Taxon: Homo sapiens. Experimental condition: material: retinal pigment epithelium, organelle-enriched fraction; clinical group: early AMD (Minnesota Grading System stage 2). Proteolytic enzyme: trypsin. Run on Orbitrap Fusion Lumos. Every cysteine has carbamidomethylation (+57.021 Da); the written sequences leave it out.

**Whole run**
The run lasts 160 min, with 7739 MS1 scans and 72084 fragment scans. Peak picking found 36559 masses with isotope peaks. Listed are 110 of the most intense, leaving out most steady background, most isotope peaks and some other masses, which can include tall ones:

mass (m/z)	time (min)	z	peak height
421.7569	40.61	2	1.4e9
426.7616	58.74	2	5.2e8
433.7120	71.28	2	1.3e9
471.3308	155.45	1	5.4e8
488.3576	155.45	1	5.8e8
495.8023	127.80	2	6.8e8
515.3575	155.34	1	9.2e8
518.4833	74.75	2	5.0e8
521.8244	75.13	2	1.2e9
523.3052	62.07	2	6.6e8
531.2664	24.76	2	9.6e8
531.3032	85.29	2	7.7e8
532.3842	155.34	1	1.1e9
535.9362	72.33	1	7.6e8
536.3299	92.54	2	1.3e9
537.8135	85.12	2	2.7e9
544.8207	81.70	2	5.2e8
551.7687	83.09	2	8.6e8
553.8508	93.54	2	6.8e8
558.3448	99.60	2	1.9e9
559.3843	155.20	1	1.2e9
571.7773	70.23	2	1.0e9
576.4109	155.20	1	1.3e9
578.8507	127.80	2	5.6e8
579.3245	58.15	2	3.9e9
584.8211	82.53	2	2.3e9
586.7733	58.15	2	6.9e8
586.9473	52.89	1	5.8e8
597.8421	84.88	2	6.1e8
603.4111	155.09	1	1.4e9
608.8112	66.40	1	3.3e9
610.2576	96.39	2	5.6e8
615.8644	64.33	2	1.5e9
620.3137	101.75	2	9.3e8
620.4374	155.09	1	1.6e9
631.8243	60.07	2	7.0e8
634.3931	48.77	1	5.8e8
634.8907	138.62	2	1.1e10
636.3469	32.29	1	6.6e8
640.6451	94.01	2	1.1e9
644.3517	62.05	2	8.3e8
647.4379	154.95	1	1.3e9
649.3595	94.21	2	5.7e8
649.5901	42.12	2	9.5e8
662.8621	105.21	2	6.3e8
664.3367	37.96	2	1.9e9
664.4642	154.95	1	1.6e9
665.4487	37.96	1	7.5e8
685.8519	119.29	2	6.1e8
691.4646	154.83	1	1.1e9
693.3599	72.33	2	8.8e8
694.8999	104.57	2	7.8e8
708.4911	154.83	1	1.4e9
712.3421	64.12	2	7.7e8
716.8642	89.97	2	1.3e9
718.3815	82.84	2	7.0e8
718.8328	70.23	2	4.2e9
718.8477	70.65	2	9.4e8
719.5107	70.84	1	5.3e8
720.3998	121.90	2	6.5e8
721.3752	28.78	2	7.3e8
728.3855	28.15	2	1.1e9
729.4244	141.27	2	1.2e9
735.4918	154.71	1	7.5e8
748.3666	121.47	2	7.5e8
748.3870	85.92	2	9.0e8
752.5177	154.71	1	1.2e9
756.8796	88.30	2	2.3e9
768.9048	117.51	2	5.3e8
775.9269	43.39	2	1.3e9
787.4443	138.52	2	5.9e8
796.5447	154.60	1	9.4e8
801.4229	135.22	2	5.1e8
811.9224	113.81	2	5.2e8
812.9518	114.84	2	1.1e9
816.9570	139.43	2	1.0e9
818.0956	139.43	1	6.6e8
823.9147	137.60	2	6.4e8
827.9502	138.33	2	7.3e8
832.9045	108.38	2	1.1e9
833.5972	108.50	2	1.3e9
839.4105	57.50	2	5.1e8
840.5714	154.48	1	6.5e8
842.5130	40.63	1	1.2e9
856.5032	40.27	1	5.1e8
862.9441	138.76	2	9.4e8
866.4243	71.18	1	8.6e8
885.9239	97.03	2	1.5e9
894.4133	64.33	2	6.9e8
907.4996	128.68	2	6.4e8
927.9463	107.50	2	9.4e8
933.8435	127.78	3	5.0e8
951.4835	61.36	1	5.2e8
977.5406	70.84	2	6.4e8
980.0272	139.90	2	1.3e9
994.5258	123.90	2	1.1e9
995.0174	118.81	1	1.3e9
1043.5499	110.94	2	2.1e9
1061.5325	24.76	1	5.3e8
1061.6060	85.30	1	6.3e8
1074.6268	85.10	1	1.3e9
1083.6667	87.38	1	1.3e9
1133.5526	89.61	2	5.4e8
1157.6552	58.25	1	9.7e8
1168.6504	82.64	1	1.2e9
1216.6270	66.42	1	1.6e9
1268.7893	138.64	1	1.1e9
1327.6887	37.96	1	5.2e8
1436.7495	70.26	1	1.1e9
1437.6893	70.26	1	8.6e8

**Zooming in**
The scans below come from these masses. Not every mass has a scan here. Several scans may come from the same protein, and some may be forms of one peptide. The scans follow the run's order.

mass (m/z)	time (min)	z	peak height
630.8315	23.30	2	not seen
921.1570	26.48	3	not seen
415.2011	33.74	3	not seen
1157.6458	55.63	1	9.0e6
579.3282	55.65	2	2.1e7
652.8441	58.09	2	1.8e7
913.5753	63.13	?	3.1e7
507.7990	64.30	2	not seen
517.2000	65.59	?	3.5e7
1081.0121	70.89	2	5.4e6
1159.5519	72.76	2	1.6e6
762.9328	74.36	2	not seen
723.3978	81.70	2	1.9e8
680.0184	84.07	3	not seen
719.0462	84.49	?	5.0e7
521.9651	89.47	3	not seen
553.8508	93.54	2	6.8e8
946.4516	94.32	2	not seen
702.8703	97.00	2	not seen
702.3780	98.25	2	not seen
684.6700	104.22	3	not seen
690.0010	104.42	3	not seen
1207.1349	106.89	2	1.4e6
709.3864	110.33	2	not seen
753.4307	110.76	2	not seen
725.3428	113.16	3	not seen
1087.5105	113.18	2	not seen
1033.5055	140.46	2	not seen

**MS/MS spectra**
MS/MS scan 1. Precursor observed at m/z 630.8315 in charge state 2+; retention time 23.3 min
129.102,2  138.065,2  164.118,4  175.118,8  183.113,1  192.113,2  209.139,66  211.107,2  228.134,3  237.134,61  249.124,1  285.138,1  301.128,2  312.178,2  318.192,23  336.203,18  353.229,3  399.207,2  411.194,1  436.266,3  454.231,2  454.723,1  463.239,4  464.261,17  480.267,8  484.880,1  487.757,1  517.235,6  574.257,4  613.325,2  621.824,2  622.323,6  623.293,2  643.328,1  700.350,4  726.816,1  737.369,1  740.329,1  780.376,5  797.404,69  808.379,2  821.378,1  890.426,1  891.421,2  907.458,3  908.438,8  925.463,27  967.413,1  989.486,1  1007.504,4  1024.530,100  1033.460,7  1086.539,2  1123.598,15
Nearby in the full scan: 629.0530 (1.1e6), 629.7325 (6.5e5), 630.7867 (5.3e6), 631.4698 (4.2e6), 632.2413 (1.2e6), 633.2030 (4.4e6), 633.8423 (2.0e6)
Fragment annotation:
- 175.118: y1+
- 209.139: a2+
- 228.134: internal VQ
- 237.134: b2+
- 312.178: y2+
- 318.192: b3-H2O+
- 336.203: b3+
- 399.207: y7++
- 436.266: a4+
- 454.723: y8-NH3++
- 463.239: y8++
- 464.261: b4+
- 480.267: y4+
- 621.824: p-H2O++
- 622.323: p-NH3++
- 623.293: internal PGYPAH
- 643.328: y5+
- 700.350: y6+
- 780.376: y7-NH3+
- 797.404: y7+
- 908.438: y8-NH3+
- 925.463: y8+
- 1007.504: y9-NH3+
- 1024.530: y9+
- 1086.539: b10+
- 1123.598: y10+
Assignment: HVVQPGYPAHR
Certainty: high, 99%
Source protein: Dephospho-CoA kinase domain-containing protein (DCAKD, Q8WVC6)

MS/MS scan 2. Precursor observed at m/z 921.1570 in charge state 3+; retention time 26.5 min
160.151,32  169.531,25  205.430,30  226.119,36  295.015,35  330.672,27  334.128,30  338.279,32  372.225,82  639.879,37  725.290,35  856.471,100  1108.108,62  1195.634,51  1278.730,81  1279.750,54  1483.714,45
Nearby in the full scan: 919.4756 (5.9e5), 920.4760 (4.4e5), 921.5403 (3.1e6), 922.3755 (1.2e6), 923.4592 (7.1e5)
Fragment annotation:
- 226.119: internal PQ
- 372.225: y3+
- 639.879: y11++
- 1108.108: y19++
- 1195.634: b21++
- 1278.730: y11+
- 1483.714: b13+
Assignment: DDSTKPKPEEEVKPVKEPDIKPQK
Certainty: low, 60%
Source protein: BRO1 domain-containing protein BROX (BROX, Q5VW32), if the peptide is right

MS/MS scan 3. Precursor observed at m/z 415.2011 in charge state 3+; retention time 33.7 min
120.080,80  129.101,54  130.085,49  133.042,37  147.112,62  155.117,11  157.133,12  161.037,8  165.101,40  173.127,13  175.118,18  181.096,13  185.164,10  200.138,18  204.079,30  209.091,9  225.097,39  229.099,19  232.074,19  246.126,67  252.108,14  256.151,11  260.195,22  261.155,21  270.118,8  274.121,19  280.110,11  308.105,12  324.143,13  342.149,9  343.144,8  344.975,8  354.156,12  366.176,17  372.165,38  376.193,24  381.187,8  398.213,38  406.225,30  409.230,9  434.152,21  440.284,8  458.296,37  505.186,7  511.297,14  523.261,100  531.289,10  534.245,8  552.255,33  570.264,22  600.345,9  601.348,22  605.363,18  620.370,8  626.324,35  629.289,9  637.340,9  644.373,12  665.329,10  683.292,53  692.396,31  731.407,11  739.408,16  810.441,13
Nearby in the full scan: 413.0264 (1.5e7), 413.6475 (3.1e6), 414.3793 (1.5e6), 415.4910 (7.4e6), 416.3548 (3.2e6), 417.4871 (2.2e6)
Fragment annotation:
- 129.101: y1-H2O+
- 130.085: y1-NH3+
- 133.042: a1+
- 147.112: y1+
- 246.126: a2+
- 256.151: y4++
- 261.155: y2+
- 274.121: b2+
- 366.176: internal DIH
- 381.187: y3-NH3+
- 398.213: y3+
- 434.152: b3+
- 505.186: b4+
- 511.297: y4+
- 626.324: y5+
- 739.408: y6+
- 810.441: y7+
Assignment: CLCAIDIHNK
Certainty: high, 99%
Source protein: Ergosterol biosynthetic protein 28 homolog (ERG28, Q9UKR5)

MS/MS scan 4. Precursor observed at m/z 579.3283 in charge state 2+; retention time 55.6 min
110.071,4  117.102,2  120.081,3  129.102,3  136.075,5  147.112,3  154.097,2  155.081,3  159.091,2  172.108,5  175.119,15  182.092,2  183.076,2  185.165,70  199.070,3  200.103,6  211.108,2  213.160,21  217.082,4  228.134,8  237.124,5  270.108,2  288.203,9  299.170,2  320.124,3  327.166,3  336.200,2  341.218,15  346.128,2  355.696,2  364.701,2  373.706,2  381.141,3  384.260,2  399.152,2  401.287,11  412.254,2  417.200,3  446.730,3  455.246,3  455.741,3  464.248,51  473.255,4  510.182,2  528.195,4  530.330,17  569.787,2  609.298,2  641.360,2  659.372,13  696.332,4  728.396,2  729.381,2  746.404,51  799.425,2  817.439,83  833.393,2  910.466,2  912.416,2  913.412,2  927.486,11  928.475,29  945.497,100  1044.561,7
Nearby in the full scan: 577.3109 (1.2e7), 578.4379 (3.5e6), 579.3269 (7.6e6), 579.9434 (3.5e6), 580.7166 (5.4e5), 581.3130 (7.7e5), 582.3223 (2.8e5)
Fragment annotation:
- 172.108: internal QA-CO
- 175.119: y1+
- 185.165: a2+
- 199.070: internal SE-H2O
- 200.103: internal QA
- 213.160: b2+
- 217.082: internal SE
- 228.134: internal VQ
- 288.203: y2+
- 299.170: internal VQA
- 341.218: b3+
- 364.701: y6-H2O++
- 373.706: y6++
- 384.260: y3-NH3+
- 401.287: y3+
- 412.254: b4+
- 464.248: y8-H2O++
- 473.255: y8++
- 530.330: y4+
- 641.360: y5-H2O+
- 659.372: y5+
- 728.396: y6-H2O+
- 729.381: y6-NH3+
- 746.404: y6+
- 799.425: y7-H2O+
- 817.439: y7+
- 927.486: y8-H2O+
- 928.475: y8-NH3+
- 945.497: y8+
- 1044.561: y9+
Assignment: LVQASEELLR
Certainty: high, 99%
Source protein: Nucleoside diphosphate kinase 3 (NME3, Q13232)

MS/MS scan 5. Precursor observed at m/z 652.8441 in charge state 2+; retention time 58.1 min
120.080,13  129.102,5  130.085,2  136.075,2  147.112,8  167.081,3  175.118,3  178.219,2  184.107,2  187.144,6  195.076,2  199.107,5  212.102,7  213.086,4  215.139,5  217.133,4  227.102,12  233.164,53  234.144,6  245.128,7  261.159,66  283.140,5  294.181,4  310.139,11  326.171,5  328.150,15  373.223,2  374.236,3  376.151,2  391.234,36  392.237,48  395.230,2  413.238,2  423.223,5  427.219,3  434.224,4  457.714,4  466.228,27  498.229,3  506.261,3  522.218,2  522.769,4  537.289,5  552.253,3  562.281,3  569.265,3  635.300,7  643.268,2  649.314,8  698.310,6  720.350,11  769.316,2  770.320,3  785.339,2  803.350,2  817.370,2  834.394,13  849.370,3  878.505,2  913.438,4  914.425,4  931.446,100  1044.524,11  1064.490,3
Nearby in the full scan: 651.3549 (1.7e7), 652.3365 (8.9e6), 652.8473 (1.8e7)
Fragment annotation:
- 120.080: imm(F)
- 129.102: y1-H2O+
- 130.085: y1-NH3+
- 147.112: y1+
- 184.107: internal PN-CO
- 212.102: internal PN
- 233.164: a2+
- 234.144: y2+
- 261.159: b2+
- 283.140: internal PNA
- 434.224: y4+
- 457.714: y9-NH3++
- 466.228: y9++
- 498.229: internal PNASQ
- 522.769: y10++
- 562.281: y5+
- 569.265: internal PNASQA
- 649.314: y6+
- 720.350: y7+
- 817.370: y8-NH3+
- 834.394: y8+
- 913.438: y9-H2O+
- 914.425: y9-NH3+
- 931.446: y9+
- 1044.524: y10+
Assignment: FLIPNASQAESK
Certainty: high, 99%
Source protein: 14-3-3 protein zeta/delta (YWHAZ, P63104)

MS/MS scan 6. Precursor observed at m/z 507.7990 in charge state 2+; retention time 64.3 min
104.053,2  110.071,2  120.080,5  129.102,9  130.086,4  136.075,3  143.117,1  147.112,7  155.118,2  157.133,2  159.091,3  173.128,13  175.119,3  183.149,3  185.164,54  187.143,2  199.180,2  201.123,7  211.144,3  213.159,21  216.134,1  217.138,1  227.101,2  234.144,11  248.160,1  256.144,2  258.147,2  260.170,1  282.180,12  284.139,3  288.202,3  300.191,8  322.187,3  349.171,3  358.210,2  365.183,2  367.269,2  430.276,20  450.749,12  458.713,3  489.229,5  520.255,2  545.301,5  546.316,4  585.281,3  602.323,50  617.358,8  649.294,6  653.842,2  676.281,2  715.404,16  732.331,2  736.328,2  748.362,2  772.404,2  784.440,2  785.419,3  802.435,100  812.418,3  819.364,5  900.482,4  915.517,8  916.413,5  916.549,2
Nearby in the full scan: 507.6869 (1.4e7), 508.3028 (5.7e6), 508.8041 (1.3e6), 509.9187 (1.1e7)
Fragment annotation:
- 173.128: internal LS-CO
- 185.164: a2+
- 201.123: internal LS
- 213.159: b2+
- 260.170: y2+
- 282.180: b3-H2O+
- 300.191: b3+
- 358.210: y7++
- 430.276: y4+
- 545.301: y5+
- 602.323: y6+
- 715.404: y7+
- 785.419: y8-NH3+
- 802.435: y8+
- 915.517: y9+
Assignment: VLSIGDGIAR[Methyl]
Certainty: medium, 65%
Source protein: ATP synthase F(1) complex subunit alpha, mitochondrial (ATP5F1A, P25705), if the peptide is right

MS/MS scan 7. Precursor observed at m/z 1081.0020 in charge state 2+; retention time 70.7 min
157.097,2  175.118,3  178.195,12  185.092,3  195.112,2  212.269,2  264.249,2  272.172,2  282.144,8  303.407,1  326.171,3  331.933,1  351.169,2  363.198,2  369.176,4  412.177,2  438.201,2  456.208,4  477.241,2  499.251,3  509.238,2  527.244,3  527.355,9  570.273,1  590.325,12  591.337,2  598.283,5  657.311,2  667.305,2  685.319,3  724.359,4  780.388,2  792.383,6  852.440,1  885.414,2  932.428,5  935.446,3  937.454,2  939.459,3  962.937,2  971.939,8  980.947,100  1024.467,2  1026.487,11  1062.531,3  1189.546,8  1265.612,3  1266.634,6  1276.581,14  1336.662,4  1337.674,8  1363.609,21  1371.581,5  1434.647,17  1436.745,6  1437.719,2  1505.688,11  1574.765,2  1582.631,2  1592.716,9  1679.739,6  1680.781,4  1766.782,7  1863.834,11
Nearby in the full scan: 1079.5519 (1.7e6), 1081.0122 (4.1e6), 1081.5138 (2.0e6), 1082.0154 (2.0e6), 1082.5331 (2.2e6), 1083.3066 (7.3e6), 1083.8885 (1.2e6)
Fragment annotation:
- 157.097: internal SP-CO
- 175.118: y1+
- 185.092: internal SP
- 195.112: internal PP
- 282.144: internal SPP
- 363.198: y3+
- 369.176: internal SPPS
- 456.208: internal PPSSS
- 477.241: y4+
- 527.244: internal PPSSSA
- 590.325: y5+
- 780.388: b9-H2O+
- 792.383: y7+
- 932.428: y18++
- 939.459: y8+
- 971.939: y19-H2O++
- 980.947: y19++
- 1024.467: y20++
- 1026.487: y9+
- 1189.546: y10+
- 1276.581: y11+
- 1363.609: y12+
- 1434.647: y13+
- 1505.688: y14+
- 1592.716: y15+
- 1679.739: y16+
- 1766.782: y17+
- 1863.834: y18+
Assignment: LSPPSSSAASSYSFSDLNSTR
Certainty: high, 99%
Source protein: Emerin (EMD, P50402)

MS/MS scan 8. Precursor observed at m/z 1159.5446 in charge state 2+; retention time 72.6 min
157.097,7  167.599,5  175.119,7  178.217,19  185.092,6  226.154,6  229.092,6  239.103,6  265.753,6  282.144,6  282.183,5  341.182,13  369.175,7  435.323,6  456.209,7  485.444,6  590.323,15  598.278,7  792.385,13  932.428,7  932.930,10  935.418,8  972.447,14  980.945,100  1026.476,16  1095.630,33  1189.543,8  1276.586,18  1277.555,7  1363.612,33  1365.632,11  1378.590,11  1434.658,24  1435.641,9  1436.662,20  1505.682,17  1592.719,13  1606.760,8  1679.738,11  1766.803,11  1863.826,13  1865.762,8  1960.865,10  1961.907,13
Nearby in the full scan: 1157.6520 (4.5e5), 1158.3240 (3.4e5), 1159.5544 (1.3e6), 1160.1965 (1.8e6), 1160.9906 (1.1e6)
Fragment annotation:
- 157.097: internal SP-CO
- 175.119: y1+
- 185.092: internal SP
- 282.144: internal SPP
- 369.175: internal SPPS
- 456.209: internal PPSSS
- 590.323: y5+
- 792.385: y7+
- 932.428: y18++
- 932.930: y18++ 13C
- 972.447: y19-NH3++
- 980.945: y19++
- 1026.476: y9+
- 1189.543: y10+
- 1276.586: y11+
- 1363.612: y12+
- 1434.658: y13+
- 1505.682: y14+
- 1592.719: y15+
- 1679.738: y16+
- 1766.803: y17+
- 1863.826: y18+
- 1960.865: y19+
Assignment: RLSPPSSSAASSYSFSDLNSTR picked at isotope +1
Certainty: fairly high, 90%
Source protein: Emerin (EMD, P50402)

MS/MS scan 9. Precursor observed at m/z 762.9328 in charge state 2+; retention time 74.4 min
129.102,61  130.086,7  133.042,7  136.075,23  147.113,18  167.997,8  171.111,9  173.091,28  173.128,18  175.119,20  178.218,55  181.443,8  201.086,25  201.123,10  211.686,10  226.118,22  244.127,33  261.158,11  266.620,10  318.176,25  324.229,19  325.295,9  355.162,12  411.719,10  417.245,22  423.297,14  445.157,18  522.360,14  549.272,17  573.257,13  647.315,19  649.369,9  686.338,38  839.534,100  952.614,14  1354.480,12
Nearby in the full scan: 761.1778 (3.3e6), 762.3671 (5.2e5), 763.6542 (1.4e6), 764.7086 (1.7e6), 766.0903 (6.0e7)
Fragment annotation:
- 129.102: y1-H2O+
- 130.086: y1-NH3+
- 147.113: y1+
- 173.091: a2+
- 201.086: b2+
- 244.127: y2-NH3+
- 261.158: y2+
- 318.176: y3+
- 324.229: internal IPL
- 417.245: y4+
- 423.297: internal PLLV
- 445.157: b4+
- 573.257: b5+
- 686.338: b6+
- 839.534: y8+
- 952.614: y9+
Assignment: AEEDKIPLLVVGNK
Certainty: high, 99%
Source protein: Ras-related protein Ral-B (RALB, P11234)

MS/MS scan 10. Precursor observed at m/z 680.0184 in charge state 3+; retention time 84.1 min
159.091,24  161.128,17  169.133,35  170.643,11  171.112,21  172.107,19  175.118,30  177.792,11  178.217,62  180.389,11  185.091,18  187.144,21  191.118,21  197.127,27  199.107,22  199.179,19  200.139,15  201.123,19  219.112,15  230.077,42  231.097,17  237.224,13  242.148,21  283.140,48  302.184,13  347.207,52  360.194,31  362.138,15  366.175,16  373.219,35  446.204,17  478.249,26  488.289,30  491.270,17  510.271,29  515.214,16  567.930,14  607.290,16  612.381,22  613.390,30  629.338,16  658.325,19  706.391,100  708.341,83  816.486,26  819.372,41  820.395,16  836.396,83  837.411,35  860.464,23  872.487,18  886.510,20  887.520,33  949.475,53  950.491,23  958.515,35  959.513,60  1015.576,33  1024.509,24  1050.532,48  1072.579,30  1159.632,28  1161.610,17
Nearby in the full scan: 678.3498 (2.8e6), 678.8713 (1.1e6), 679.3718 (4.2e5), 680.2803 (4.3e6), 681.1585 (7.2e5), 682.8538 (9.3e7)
Fragment annotation: none made
Assignment: no confident match

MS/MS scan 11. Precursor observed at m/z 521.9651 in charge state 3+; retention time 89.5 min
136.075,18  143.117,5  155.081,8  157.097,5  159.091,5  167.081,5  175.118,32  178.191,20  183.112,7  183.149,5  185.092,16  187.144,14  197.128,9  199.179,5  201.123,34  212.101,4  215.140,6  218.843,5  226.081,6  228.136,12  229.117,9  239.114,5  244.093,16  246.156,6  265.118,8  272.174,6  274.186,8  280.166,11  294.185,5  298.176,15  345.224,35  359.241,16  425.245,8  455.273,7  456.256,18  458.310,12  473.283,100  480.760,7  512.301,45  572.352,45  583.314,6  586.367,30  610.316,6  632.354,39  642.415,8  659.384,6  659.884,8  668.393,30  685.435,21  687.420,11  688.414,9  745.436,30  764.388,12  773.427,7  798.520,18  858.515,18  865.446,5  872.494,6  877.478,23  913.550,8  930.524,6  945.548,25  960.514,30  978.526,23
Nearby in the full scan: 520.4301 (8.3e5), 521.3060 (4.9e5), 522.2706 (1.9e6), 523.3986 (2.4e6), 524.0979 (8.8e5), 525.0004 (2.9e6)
Fragment annotation:
- 136.075: imm(Y)
- 175.118: y1+
- 183.112: b2-H2O+
- 201.123: b2+
- 246.156: y2+
- 345.224: y3+
- 455.273: y4-H2O+
- 456.256: y4-NH3+
- 473.283: y4+
- 480.760: b9-H2O++
- 586.367: y5+
- 960.514: b9-H2O+
- 978.526: b9+
Assignment: SLSKLNTYALQVAR
Certainty: fairly high, 90%
Source protein: Fibrous sheath-interacting protein 2 (FSIP2, Q5CZC0)

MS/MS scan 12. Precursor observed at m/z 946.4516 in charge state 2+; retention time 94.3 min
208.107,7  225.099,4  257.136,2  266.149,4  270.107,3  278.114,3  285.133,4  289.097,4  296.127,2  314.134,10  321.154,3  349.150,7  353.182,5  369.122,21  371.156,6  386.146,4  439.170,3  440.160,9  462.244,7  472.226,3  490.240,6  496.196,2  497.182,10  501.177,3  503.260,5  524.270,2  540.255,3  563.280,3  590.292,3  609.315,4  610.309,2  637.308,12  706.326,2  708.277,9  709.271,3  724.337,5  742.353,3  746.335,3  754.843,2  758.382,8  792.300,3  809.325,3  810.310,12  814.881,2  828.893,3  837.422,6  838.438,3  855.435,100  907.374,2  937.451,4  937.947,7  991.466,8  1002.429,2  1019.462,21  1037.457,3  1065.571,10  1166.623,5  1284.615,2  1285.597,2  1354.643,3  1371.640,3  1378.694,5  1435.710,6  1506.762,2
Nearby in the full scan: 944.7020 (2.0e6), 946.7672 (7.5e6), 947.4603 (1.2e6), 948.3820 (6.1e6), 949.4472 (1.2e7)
Fragment annotation:
- 208.107: b2-H2O+
- 225.099: internal SH
- 266.149: internal PPA
- 270.107: internal GPD
- 285.133: internal HF
- 289.097: internal CAG
- 314.134: internal PDT
- 353.182: internal PPAS
- 369.122: b3-NH3+
- 371.156: internal GPDT
- 386.146: b3+
- 439.170: b4-H2O+
- 440.160: b4-NH3+
- 490.240: internal PPASH
- 496.196: b5-H2O+
- 497.182: b5-NH3+
- 503.260: y4+
- 524.270: internal PDTPI
- 540.255: internal PASHF
- 590.292: y5+
- 637.308: internal PPASHF
- 708.277: b7-H2O+
- 709.271: b7-NH3+
- 754.843: b15-H2O++
- 758.382: y7+
- 809.325: b8-H2O+
- 810.310: b8-NH3+
- 837.422: y8-H2O+
- 855.435: y8+
- 907.374: b9-NH3+
- 937.451: p-H2O++
- 937.947: p-NH3++
- 1019.462: b10-H2O+
- 1037.457: b10+
- 1065.571: y10+
- 1166.623: y11+
- 1284.615: b13-H2O+
- 1285.597: b13-NH3+
- 1371.640: b14-H2O+
- 1378.694: y13+
- 1435.710: y14+
- 1506.762: y15+
Assignment: QPCAGPDTPIPPASHFSL
Certainty: high, 99%
Source protein: Inositol polyphosphate 5-phosphatase K (INPP5K, Q9BT40)

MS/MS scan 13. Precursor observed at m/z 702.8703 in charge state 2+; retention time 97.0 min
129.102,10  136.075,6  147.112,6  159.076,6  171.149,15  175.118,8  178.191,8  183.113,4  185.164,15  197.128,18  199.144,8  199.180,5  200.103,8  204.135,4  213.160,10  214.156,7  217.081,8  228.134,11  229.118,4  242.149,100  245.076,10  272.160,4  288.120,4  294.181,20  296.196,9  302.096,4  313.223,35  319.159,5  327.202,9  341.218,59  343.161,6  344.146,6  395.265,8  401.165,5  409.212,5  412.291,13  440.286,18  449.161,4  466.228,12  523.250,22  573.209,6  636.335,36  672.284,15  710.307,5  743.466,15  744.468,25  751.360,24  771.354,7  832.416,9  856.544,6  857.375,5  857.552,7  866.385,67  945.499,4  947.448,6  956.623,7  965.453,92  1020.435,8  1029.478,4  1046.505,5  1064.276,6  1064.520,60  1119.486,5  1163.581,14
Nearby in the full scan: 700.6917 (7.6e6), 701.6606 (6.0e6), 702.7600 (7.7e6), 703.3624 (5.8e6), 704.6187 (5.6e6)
Fragment annotation:
- 129.102: y1-H2O+
- 147.112: y1+
- 171.149: internal VV-CO
- 185.164: internal LV-CO
- 199.144: internal VV
- 213.160: internal LV
- 214.156: a3+
- 228.134: internal LGG
- 229.118: internal DL
- 242.149: b3+
- 294.181: y2+
- 313.223: a4+
- 341.218: b4+
- 343.161: internal DLGG
- 344.146: internal N[Deamidated]DL
- 401.165: internal N[Deamidated]DLG
- 409.212: y3+
- 412.291: a5+
- 440.286: b5+
- 466.228: y4+
- 523.250: y5+
- 636.335: y6+
- 751.360: y7+
- 866.385: y8+
- 947.448: y9-H2O+
- 965.453: y9+
- 1046.505: y10-H2O+
- 1064.520: y10+
- 1163.581: y11+
Assignment: GALVVVN[Deamidated]DLGGDFK
Certainty: high, 99%
Source protein: Peroxisomal multifunctional enzyme type 2 (HSD17B4, P51659)

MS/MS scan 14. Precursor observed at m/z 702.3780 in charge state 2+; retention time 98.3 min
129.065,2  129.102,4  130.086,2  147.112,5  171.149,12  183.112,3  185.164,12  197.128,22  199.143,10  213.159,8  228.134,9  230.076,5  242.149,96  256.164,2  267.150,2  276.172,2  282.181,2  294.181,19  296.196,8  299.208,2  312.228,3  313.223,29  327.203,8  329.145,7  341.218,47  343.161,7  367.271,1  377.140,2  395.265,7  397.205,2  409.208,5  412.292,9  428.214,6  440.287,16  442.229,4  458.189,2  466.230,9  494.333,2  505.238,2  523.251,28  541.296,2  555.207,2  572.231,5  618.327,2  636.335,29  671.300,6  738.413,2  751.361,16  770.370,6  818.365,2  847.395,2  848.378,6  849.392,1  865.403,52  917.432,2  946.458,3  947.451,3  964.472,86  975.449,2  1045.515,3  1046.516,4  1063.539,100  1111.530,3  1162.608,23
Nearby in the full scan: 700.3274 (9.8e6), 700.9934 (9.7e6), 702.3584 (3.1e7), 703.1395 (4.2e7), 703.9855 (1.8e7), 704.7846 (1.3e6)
Against scan 13, this peptide measures about 0.98 Da lighter. Shared peaks include scan 13's b5+, y1+, y2+, y3+, y4+, y5+, y6+ and y7+. Moved by the same mass: that scan's y8+ to 865.403, y9+ to 964.472, y10+ to 1063.539, y11+ to 1162.608.
Fragment annotation:
- 129.065: b2+
- 129.102: y1-H2O+
- 130.086: y1-NH3+
- 147.112: y1+
- 171.149: internal VV-CO
- 185.164: internal LV-CO
- 199.143: internal VV
- 213.159: internal LV
- 228.134: internal LGG
- 230.076: internal ND
- 242.149: b3+
- 276.172: y2-H2O+
- 294.181: y2+
- 312.228: internal LVV
- 313.223: a4+
- 329.145: internal VND
- 341.218: b4+
- 343.161: internal NDL
- 409.208: y3+
- 412.292: a5+
- 428.214: internal VVND
- 440.287: b5+
- 442.229: internal VNDL
- 466.230: y4+
- 505.238: y5-H2O+
- 523.251: y5+
- 618.327: y6-H2O+
- 636.335: y6+
- 751.361: y7+
- 847.395: y8-H2O+
- 848.378: y8-NH3+
- 865.403: y8+
- 946.458: y9-H2O+
- 947.451: y9-NH3+
- 964.472: y9+
- 1046.516: y10-NH3+
- 1063.539: y10+
- 1162.608: y11+
Assignment: GALVVVNDLGGDFK
Certainty: high, 99%
Source protein: Peroxisomal multifunctional enzyme type 2 (HSD17B4, P51659)

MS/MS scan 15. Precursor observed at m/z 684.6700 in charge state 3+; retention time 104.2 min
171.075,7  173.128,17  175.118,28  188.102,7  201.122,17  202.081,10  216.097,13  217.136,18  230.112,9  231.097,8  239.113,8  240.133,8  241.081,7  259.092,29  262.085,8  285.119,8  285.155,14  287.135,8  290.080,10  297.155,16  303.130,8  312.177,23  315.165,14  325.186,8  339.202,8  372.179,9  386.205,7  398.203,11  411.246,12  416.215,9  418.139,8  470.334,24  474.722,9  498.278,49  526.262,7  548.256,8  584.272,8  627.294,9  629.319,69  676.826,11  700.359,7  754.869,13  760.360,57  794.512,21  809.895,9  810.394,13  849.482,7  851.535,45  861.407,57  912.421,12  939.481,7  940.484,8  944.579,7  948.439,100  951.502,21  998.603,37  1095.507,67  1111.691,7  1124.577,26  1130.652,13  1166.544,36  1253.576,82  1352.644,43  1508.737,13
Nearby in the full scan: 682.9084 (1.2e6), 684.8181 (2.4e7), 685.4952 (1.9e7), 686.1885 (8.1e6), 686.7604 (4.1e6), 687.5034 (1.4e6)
Fragment annotation:
- 173.128: a2+
- 175.118: y1+
- 188.102: internal NT-CO
- 201.122: b2+
- 202.081: internal SN
- 216.097: internal NT
- 230.112: internal TQ
- 285.119: internal SNT-H2O
- 285.155: internal QGV
- 287.135: internal TQG
- 297.155: b3-H2O+
- 303.130: internal SNT
- 312.177: y2+
- 315.165: b3+
- 386.205: internal TQGV
- 398.203: b4-H2O+
- 411.246: y3+
- 416.215: b4+
- 474.722: y8++
- 498.278: y4+
- 526.262: b5-H2O+
- 548.256: y9++
- 584.272: b6-NH3+
- 627.294: y11++
- 629.319: y5+
- 676.826: y12++
- 700.359: b7+
- 754.869: y14++
- 760.360: y6+
- 809.895: y15-H2O++
- 810.394: y15-NH3++
- 861.407: y7+
- 939.481: b10-H2O+
- 940.484: b10-H2O+ 13C
- 948.439: y8+
- 1095.507: y9+
- 1166.544: y10+
- 1253.576: y11+
- 1352.644: y12+
- 1508.737: y14+
Assignment: LSNTQGVVSAFSTMMSVHR
Certainty: high, 99%
Source protein: ATP synthase peripheral stalk subunit OSCP, mitochondrial (ATP5PO, P48047)

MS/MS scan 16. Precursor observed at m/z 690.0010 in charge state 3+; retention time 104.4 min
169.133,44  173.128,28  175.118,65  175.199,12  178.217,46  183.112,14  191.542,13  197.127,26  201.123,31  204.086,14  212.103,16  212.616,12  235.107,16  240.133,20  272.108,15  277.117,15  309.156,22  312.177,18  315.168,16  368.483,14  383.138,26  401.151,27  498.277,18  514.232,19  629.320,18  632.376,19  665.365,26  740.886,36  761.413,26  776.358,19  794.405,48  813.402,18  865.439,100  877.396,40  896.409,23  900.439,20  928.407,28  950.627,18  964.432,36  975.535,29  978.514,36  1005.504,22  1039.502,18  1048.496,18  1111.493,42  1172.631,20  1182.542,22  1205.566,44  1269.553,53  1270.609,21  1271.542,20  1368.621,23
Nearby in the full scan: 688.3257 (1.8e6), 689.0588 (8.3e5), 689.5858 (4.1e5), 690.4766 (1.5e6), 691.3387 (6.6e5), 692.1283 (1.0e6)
Relative to scan 15, the neutral mass is about 15.99 Da heavier. Recurring here: that scan's b2+, b3+, y1+, y2+, y4+ and y5+. Moved by the same mass: that scan's y6+ to 776.358, y7+ to 877.396, y8+ to 964.432, y9+ to 1111.493, y10+ to 1182.542.
Fragment annotation:
- 173.128: a2+
- 175.118: y1+
- 183.112: b2-H2O+
- 201.123: b2+
- 312.177: y2+
- 315.168: b3+
- 498.277: y4+
- 629.320: y5+
- 776.358: y6+
- 813.402: y7-CH4SO+
- 877.396: y7+
- 900.439: y8-CH4SO+
- 964.432: y8+
- 1111.493: y9+
- 1182.542: y10+
- 1205.566: y11-CH4SO+
- 1269.553: y11+
- 1368.621: y12+
Assignment: LSNTQGVVSAFSTM[Oxidation]MSVHR
Certainty: fairly high, 85%
Runners-up: LSNTQGVVSAFSTMM[Oxidation]SVHR (very low, 15%)
Positional isomers that this scan does not fully resolve.
Source protein: ATP synthase peripheral stalk subunit OSCP, mitochondrial (ATP5PO, P48047)

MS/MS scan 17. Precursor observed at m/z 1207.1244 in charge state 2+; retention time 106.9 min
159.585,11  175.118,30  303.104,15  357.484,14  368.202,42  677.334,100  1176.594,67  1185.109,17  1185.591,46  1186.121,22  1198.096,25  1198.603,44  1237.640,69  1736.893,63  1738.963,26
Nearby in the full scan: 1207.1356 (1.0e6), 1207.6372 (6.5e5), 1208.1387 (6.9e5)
Fragment annotation:
- 175.118: y1+
- 368.202: b3+
- 677.334: b6+
- 1176.594: b11+
- 1198.603: p-NH3++
- 1237.640: y11+
- 1736.893: y16+
Assignment: PNRPPDAVLTDTTSLNQAALYR
Certainty: low, 60%
Source protein: Peroxisomal multifunctional enzyme type 2 (HSD17B4, P51659), if the peptide is right

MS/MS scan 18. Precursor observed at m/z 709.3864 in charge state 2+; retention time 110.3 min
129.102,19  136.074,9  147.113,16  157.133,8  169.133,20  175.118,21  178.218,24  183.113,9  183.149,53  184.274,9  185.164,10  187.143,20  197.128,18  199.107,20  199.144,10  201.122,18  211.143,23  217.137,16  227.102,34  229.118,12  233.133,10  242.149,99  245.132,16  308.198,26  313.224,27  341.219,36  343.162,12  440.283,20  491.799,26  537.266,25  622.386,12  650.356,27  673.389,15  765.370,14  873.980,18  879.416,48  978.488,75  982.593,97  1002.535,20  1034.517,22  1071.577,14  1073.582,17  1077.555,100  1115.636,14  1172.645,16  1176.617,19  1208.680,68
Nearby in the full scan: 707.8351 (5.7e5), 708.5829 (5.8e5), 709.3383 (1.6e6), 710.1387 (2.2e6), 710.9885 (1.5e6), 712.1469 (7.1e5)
Fragment annotation: none made
Assignment: unknown

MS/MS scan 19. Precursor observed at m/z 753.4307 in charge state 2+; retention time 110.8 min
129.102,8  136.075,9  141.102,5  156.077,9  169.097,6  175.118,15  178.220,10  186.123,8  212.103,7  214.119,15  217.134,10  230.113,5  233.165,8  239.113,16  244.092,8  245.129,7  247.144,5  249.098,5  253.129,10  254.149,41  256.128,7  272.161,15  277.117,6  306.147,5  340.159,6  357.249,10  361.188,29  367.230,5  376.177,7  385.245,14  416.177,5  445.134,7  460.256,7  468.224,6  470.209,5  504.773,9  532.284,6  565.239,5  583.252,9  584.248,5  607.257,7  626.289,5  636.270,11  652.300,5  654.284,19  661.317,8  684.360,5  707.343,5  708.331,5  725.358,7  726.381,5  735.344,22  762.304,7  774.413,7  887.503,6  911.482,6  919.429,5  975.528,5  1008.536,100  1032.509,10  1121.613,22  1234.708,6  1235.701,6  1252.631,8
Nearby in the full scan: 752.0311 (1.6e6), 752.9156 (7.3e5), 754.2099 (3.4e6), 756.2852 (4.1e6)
Fragment annotation:
- 175.118: y1+
- 254.149: b3-H2O+
- 272.161: b3+
- 357.249: a4+
- 367.230: b4-H2O+
- 385.245: b4+
- 504.773: y8++
- 684.360: y5+
- 911.482: y7+
- 1008.536: y8+
- 1121.613: y9+
- 1234.708: y10+
- 1235.701: y10+ 13C
Assignment: GTLILPNLWSVHR
Certainty: high, 99%
Source protein: Cytochrome P450 2U1 (CYP2U1, Q7Z449)

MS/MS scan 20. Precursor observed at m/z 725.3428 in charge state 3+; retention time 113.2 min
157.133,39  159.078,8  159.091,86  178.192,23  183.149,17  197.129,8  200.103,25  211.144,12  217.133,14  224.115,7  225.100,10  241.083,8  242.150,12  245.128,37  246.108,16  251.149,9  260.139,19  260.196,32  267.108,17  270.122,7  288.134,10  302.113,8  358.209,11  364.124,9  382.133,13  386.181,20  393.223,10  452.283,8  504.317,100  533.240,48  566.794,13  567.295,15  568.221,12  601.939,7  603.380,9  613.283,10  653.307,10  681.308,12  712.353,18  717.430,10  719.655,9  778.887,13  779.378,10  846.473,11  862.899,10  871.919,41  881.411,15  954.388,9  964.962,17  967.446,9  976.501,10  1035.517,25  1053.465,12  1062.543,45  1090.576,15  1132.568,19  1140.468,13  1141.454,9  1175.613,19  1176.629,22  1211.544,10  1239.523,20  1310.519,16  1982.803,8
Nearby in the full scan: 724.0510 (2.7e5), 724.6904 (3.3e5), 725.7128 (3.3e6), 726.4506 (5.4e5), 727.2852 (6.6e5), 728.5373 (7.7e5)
Fragment annotation:
- 159.091: imm(W)
- 246.108: b3+
- 260.196: y2+
- 358.209: internal PFI
- 364.124: internal DEH-H2O
- 382.133: internal DEH
- 504.317: y4+
- 603.380: y5+
- 712.353: y12-H2O++
- 717.430: y6+
- 778.887: y13++
- 846.473: y7+
- 871.919: y14++
- 964.962: y15++
- 1062.543: y9+
- 1175.613: y10+
Assignment: SGTWWDEHLSEENVPFIK
Certainty: high, 99%
Source protein: Large ribosomal subunit protein uL3m (MRPL3, P09001)

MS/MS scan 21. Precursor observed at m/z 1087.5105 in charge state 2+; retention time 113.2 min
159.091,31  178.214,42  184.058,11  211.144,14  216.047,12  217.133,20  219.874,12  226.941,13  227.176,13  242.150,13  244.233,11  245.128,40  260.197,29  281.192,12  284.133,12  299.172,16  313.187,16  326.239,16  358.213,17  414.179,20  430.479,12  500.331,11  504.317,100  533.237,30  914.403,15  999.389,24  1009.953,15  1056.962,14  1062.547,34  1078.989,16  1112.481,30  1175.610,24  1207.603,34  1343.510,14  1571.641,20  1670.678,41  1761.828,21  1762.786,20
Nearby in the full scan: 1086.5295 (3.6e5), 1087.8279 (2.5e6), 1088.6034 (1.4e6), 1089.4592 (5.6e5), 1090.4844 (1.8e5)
Same neutral mass as scan 20, in a different charge state and at about the same time. Recurring here: scan 20's y2+, y4+ and y9+.
Fragment annotation:
- 159.091: imm(W)
- 217.133: internal PF-CO
- 245.128: internal PF
- 260.197: y2+
- 358.213: internal PFI
- 414.179: b4-H2O+
- 504.317: y4+
- 999.389: b8+
- 1062.547: y9+
- 1078.989: p-NH3++
- 1112.481: b9+
- 1571.641: b13+
Assignment: SGTWWDEHLSEENVPFIK
Certainty: fairly high, 90%
Source protein: Large ribosomal subunit protein uL3m (MRPL3, P09001)

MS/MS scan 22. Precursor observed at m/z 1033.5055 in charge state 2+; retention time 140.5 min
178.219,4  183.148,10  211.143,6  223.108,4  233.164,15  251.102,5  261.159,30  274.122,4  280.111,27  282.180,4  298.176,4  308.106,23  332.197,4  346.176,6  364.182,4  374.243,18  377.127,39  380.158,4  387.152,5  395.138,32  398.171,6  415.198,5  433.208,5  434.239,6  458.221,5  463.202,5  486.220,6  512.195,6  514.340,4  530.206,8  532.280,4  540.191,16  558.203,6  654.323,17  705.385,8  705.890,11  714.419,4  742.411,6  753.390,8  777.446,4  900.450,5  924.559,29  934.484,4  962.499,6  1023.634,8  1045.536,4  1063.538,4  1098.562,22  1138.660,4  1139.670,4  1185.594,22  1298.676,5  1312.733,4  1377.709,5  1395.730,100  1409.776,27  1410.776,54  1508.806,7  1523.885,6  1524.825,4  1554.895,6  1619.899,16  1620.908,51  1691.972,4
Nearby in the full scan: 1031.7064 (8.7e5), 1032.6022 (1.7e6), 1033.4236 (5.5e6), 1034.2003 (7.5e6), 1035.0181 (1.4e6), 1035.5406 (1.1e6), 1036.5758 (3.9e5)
Fragment annotation:
- 183.148: internal LP-CO
- 211.143: internal LP
- 223.108: internal SY-CO
- 251.102: internal SY
- 280.111: a2+
- 298.176: internal PIS
- 308.106: b2+
- 346.176: internal PTF
- 377.127: b3-H2O+
- 380.158: internal FSY-H2O
- 395.138: b3+
- 398.171: internal FSY
- 433.208: internal SPTF
- 434.239: y3+
- 530.206: a4+
- 540.191: b4-H2O+
- 558.203: b4+
- 654.323: y5+
- 753.390: y6+
- 1098.562: y9+
- 1185.594: y10+
- 1298.676: y11+
- 1377.709: y12-H2O+
- 1395.730: y12+
- 1508.806: y13+
Assignment: CFSYLPISPTFVGYTWK
Certainty: high, 99%
Source protein: Solute carrier family 23 member 2 (SLC23A2, Q9UGH3)

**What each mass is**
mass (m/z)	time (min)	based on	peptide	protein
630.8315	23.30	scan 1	HVVQPGYPAHR	DCAKD
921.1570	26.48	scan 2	DDSTKPKPEEEVKPVKEPDIKPQK (uncertain)	BROX, if the peptide is right
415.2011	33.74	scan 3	CLCAIDIHNK	ERG28
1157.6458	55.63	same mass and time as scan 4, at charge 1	LVQASEELLR	NME3
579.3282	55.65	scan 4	LVQASEELLR	NME3
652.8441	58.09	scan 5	FLIPNASQAESK	YWHAZ
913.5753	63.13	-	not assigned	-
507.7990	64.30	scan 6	VLSIGDGIAR[Methyl] (uncertain)	ATP5F1A, if the peptide is right
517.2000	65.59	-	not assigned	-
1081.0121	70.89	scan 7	LSPPSSSAASSYSFSDLNSTR	EMD
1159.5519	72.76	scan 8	RLSPPSSSAASSYSFSDLNSTR picked at isotope +1	EMD
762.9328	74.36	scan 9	AEEDKIPLLVVGNK	RALB
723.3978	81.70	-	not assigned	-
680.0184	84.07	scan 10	not assigned	-
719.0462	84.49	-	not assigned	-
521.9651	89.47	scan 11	SLSKLNTYALQVAR	FSIP2
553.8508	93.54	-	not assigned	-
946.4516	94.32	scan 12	QPCAGPDTPIPPASHFSL	INPP5K
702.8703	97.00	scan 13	GALVVVN[Deamidated]DLGGDFK	HSD17B4
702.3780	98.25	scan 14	GALVVVNDLGGDFK	HSD17B4
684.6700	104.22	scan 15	LSNTQGVVSAFSTMMSVHR	ATP5PO
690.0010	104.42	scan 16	LSNTQGVVSAFSTM[Oxidation]MSVHR (site uncertain)	ATP5PO
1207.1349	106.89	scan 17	PNRPPDAVLTDTTSLNQAALYR (uncertain)	HSD17B4, if the peptide is right
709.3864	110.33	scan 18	not assigned	-
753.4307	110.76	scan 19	GTLILPNLWSVHR	CYP2U1
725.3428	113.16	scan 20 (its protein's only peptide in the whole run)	SGTWWDEHLSEENVPFIK	MRPL3 (rests on one peptide)
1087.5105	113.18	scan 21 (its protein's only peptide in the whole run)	SGTWWDEHLSEENVPFIK	MRPL3 (rests on one peptide)
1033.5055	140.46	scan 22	CFSYLPISPTFVGYTWK	SLC23A2

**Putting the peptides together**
- Scans 7 and 8: 2 peptides of Emerin (EMD, P50402). These scans cover residues 47-68 of its 254 residues.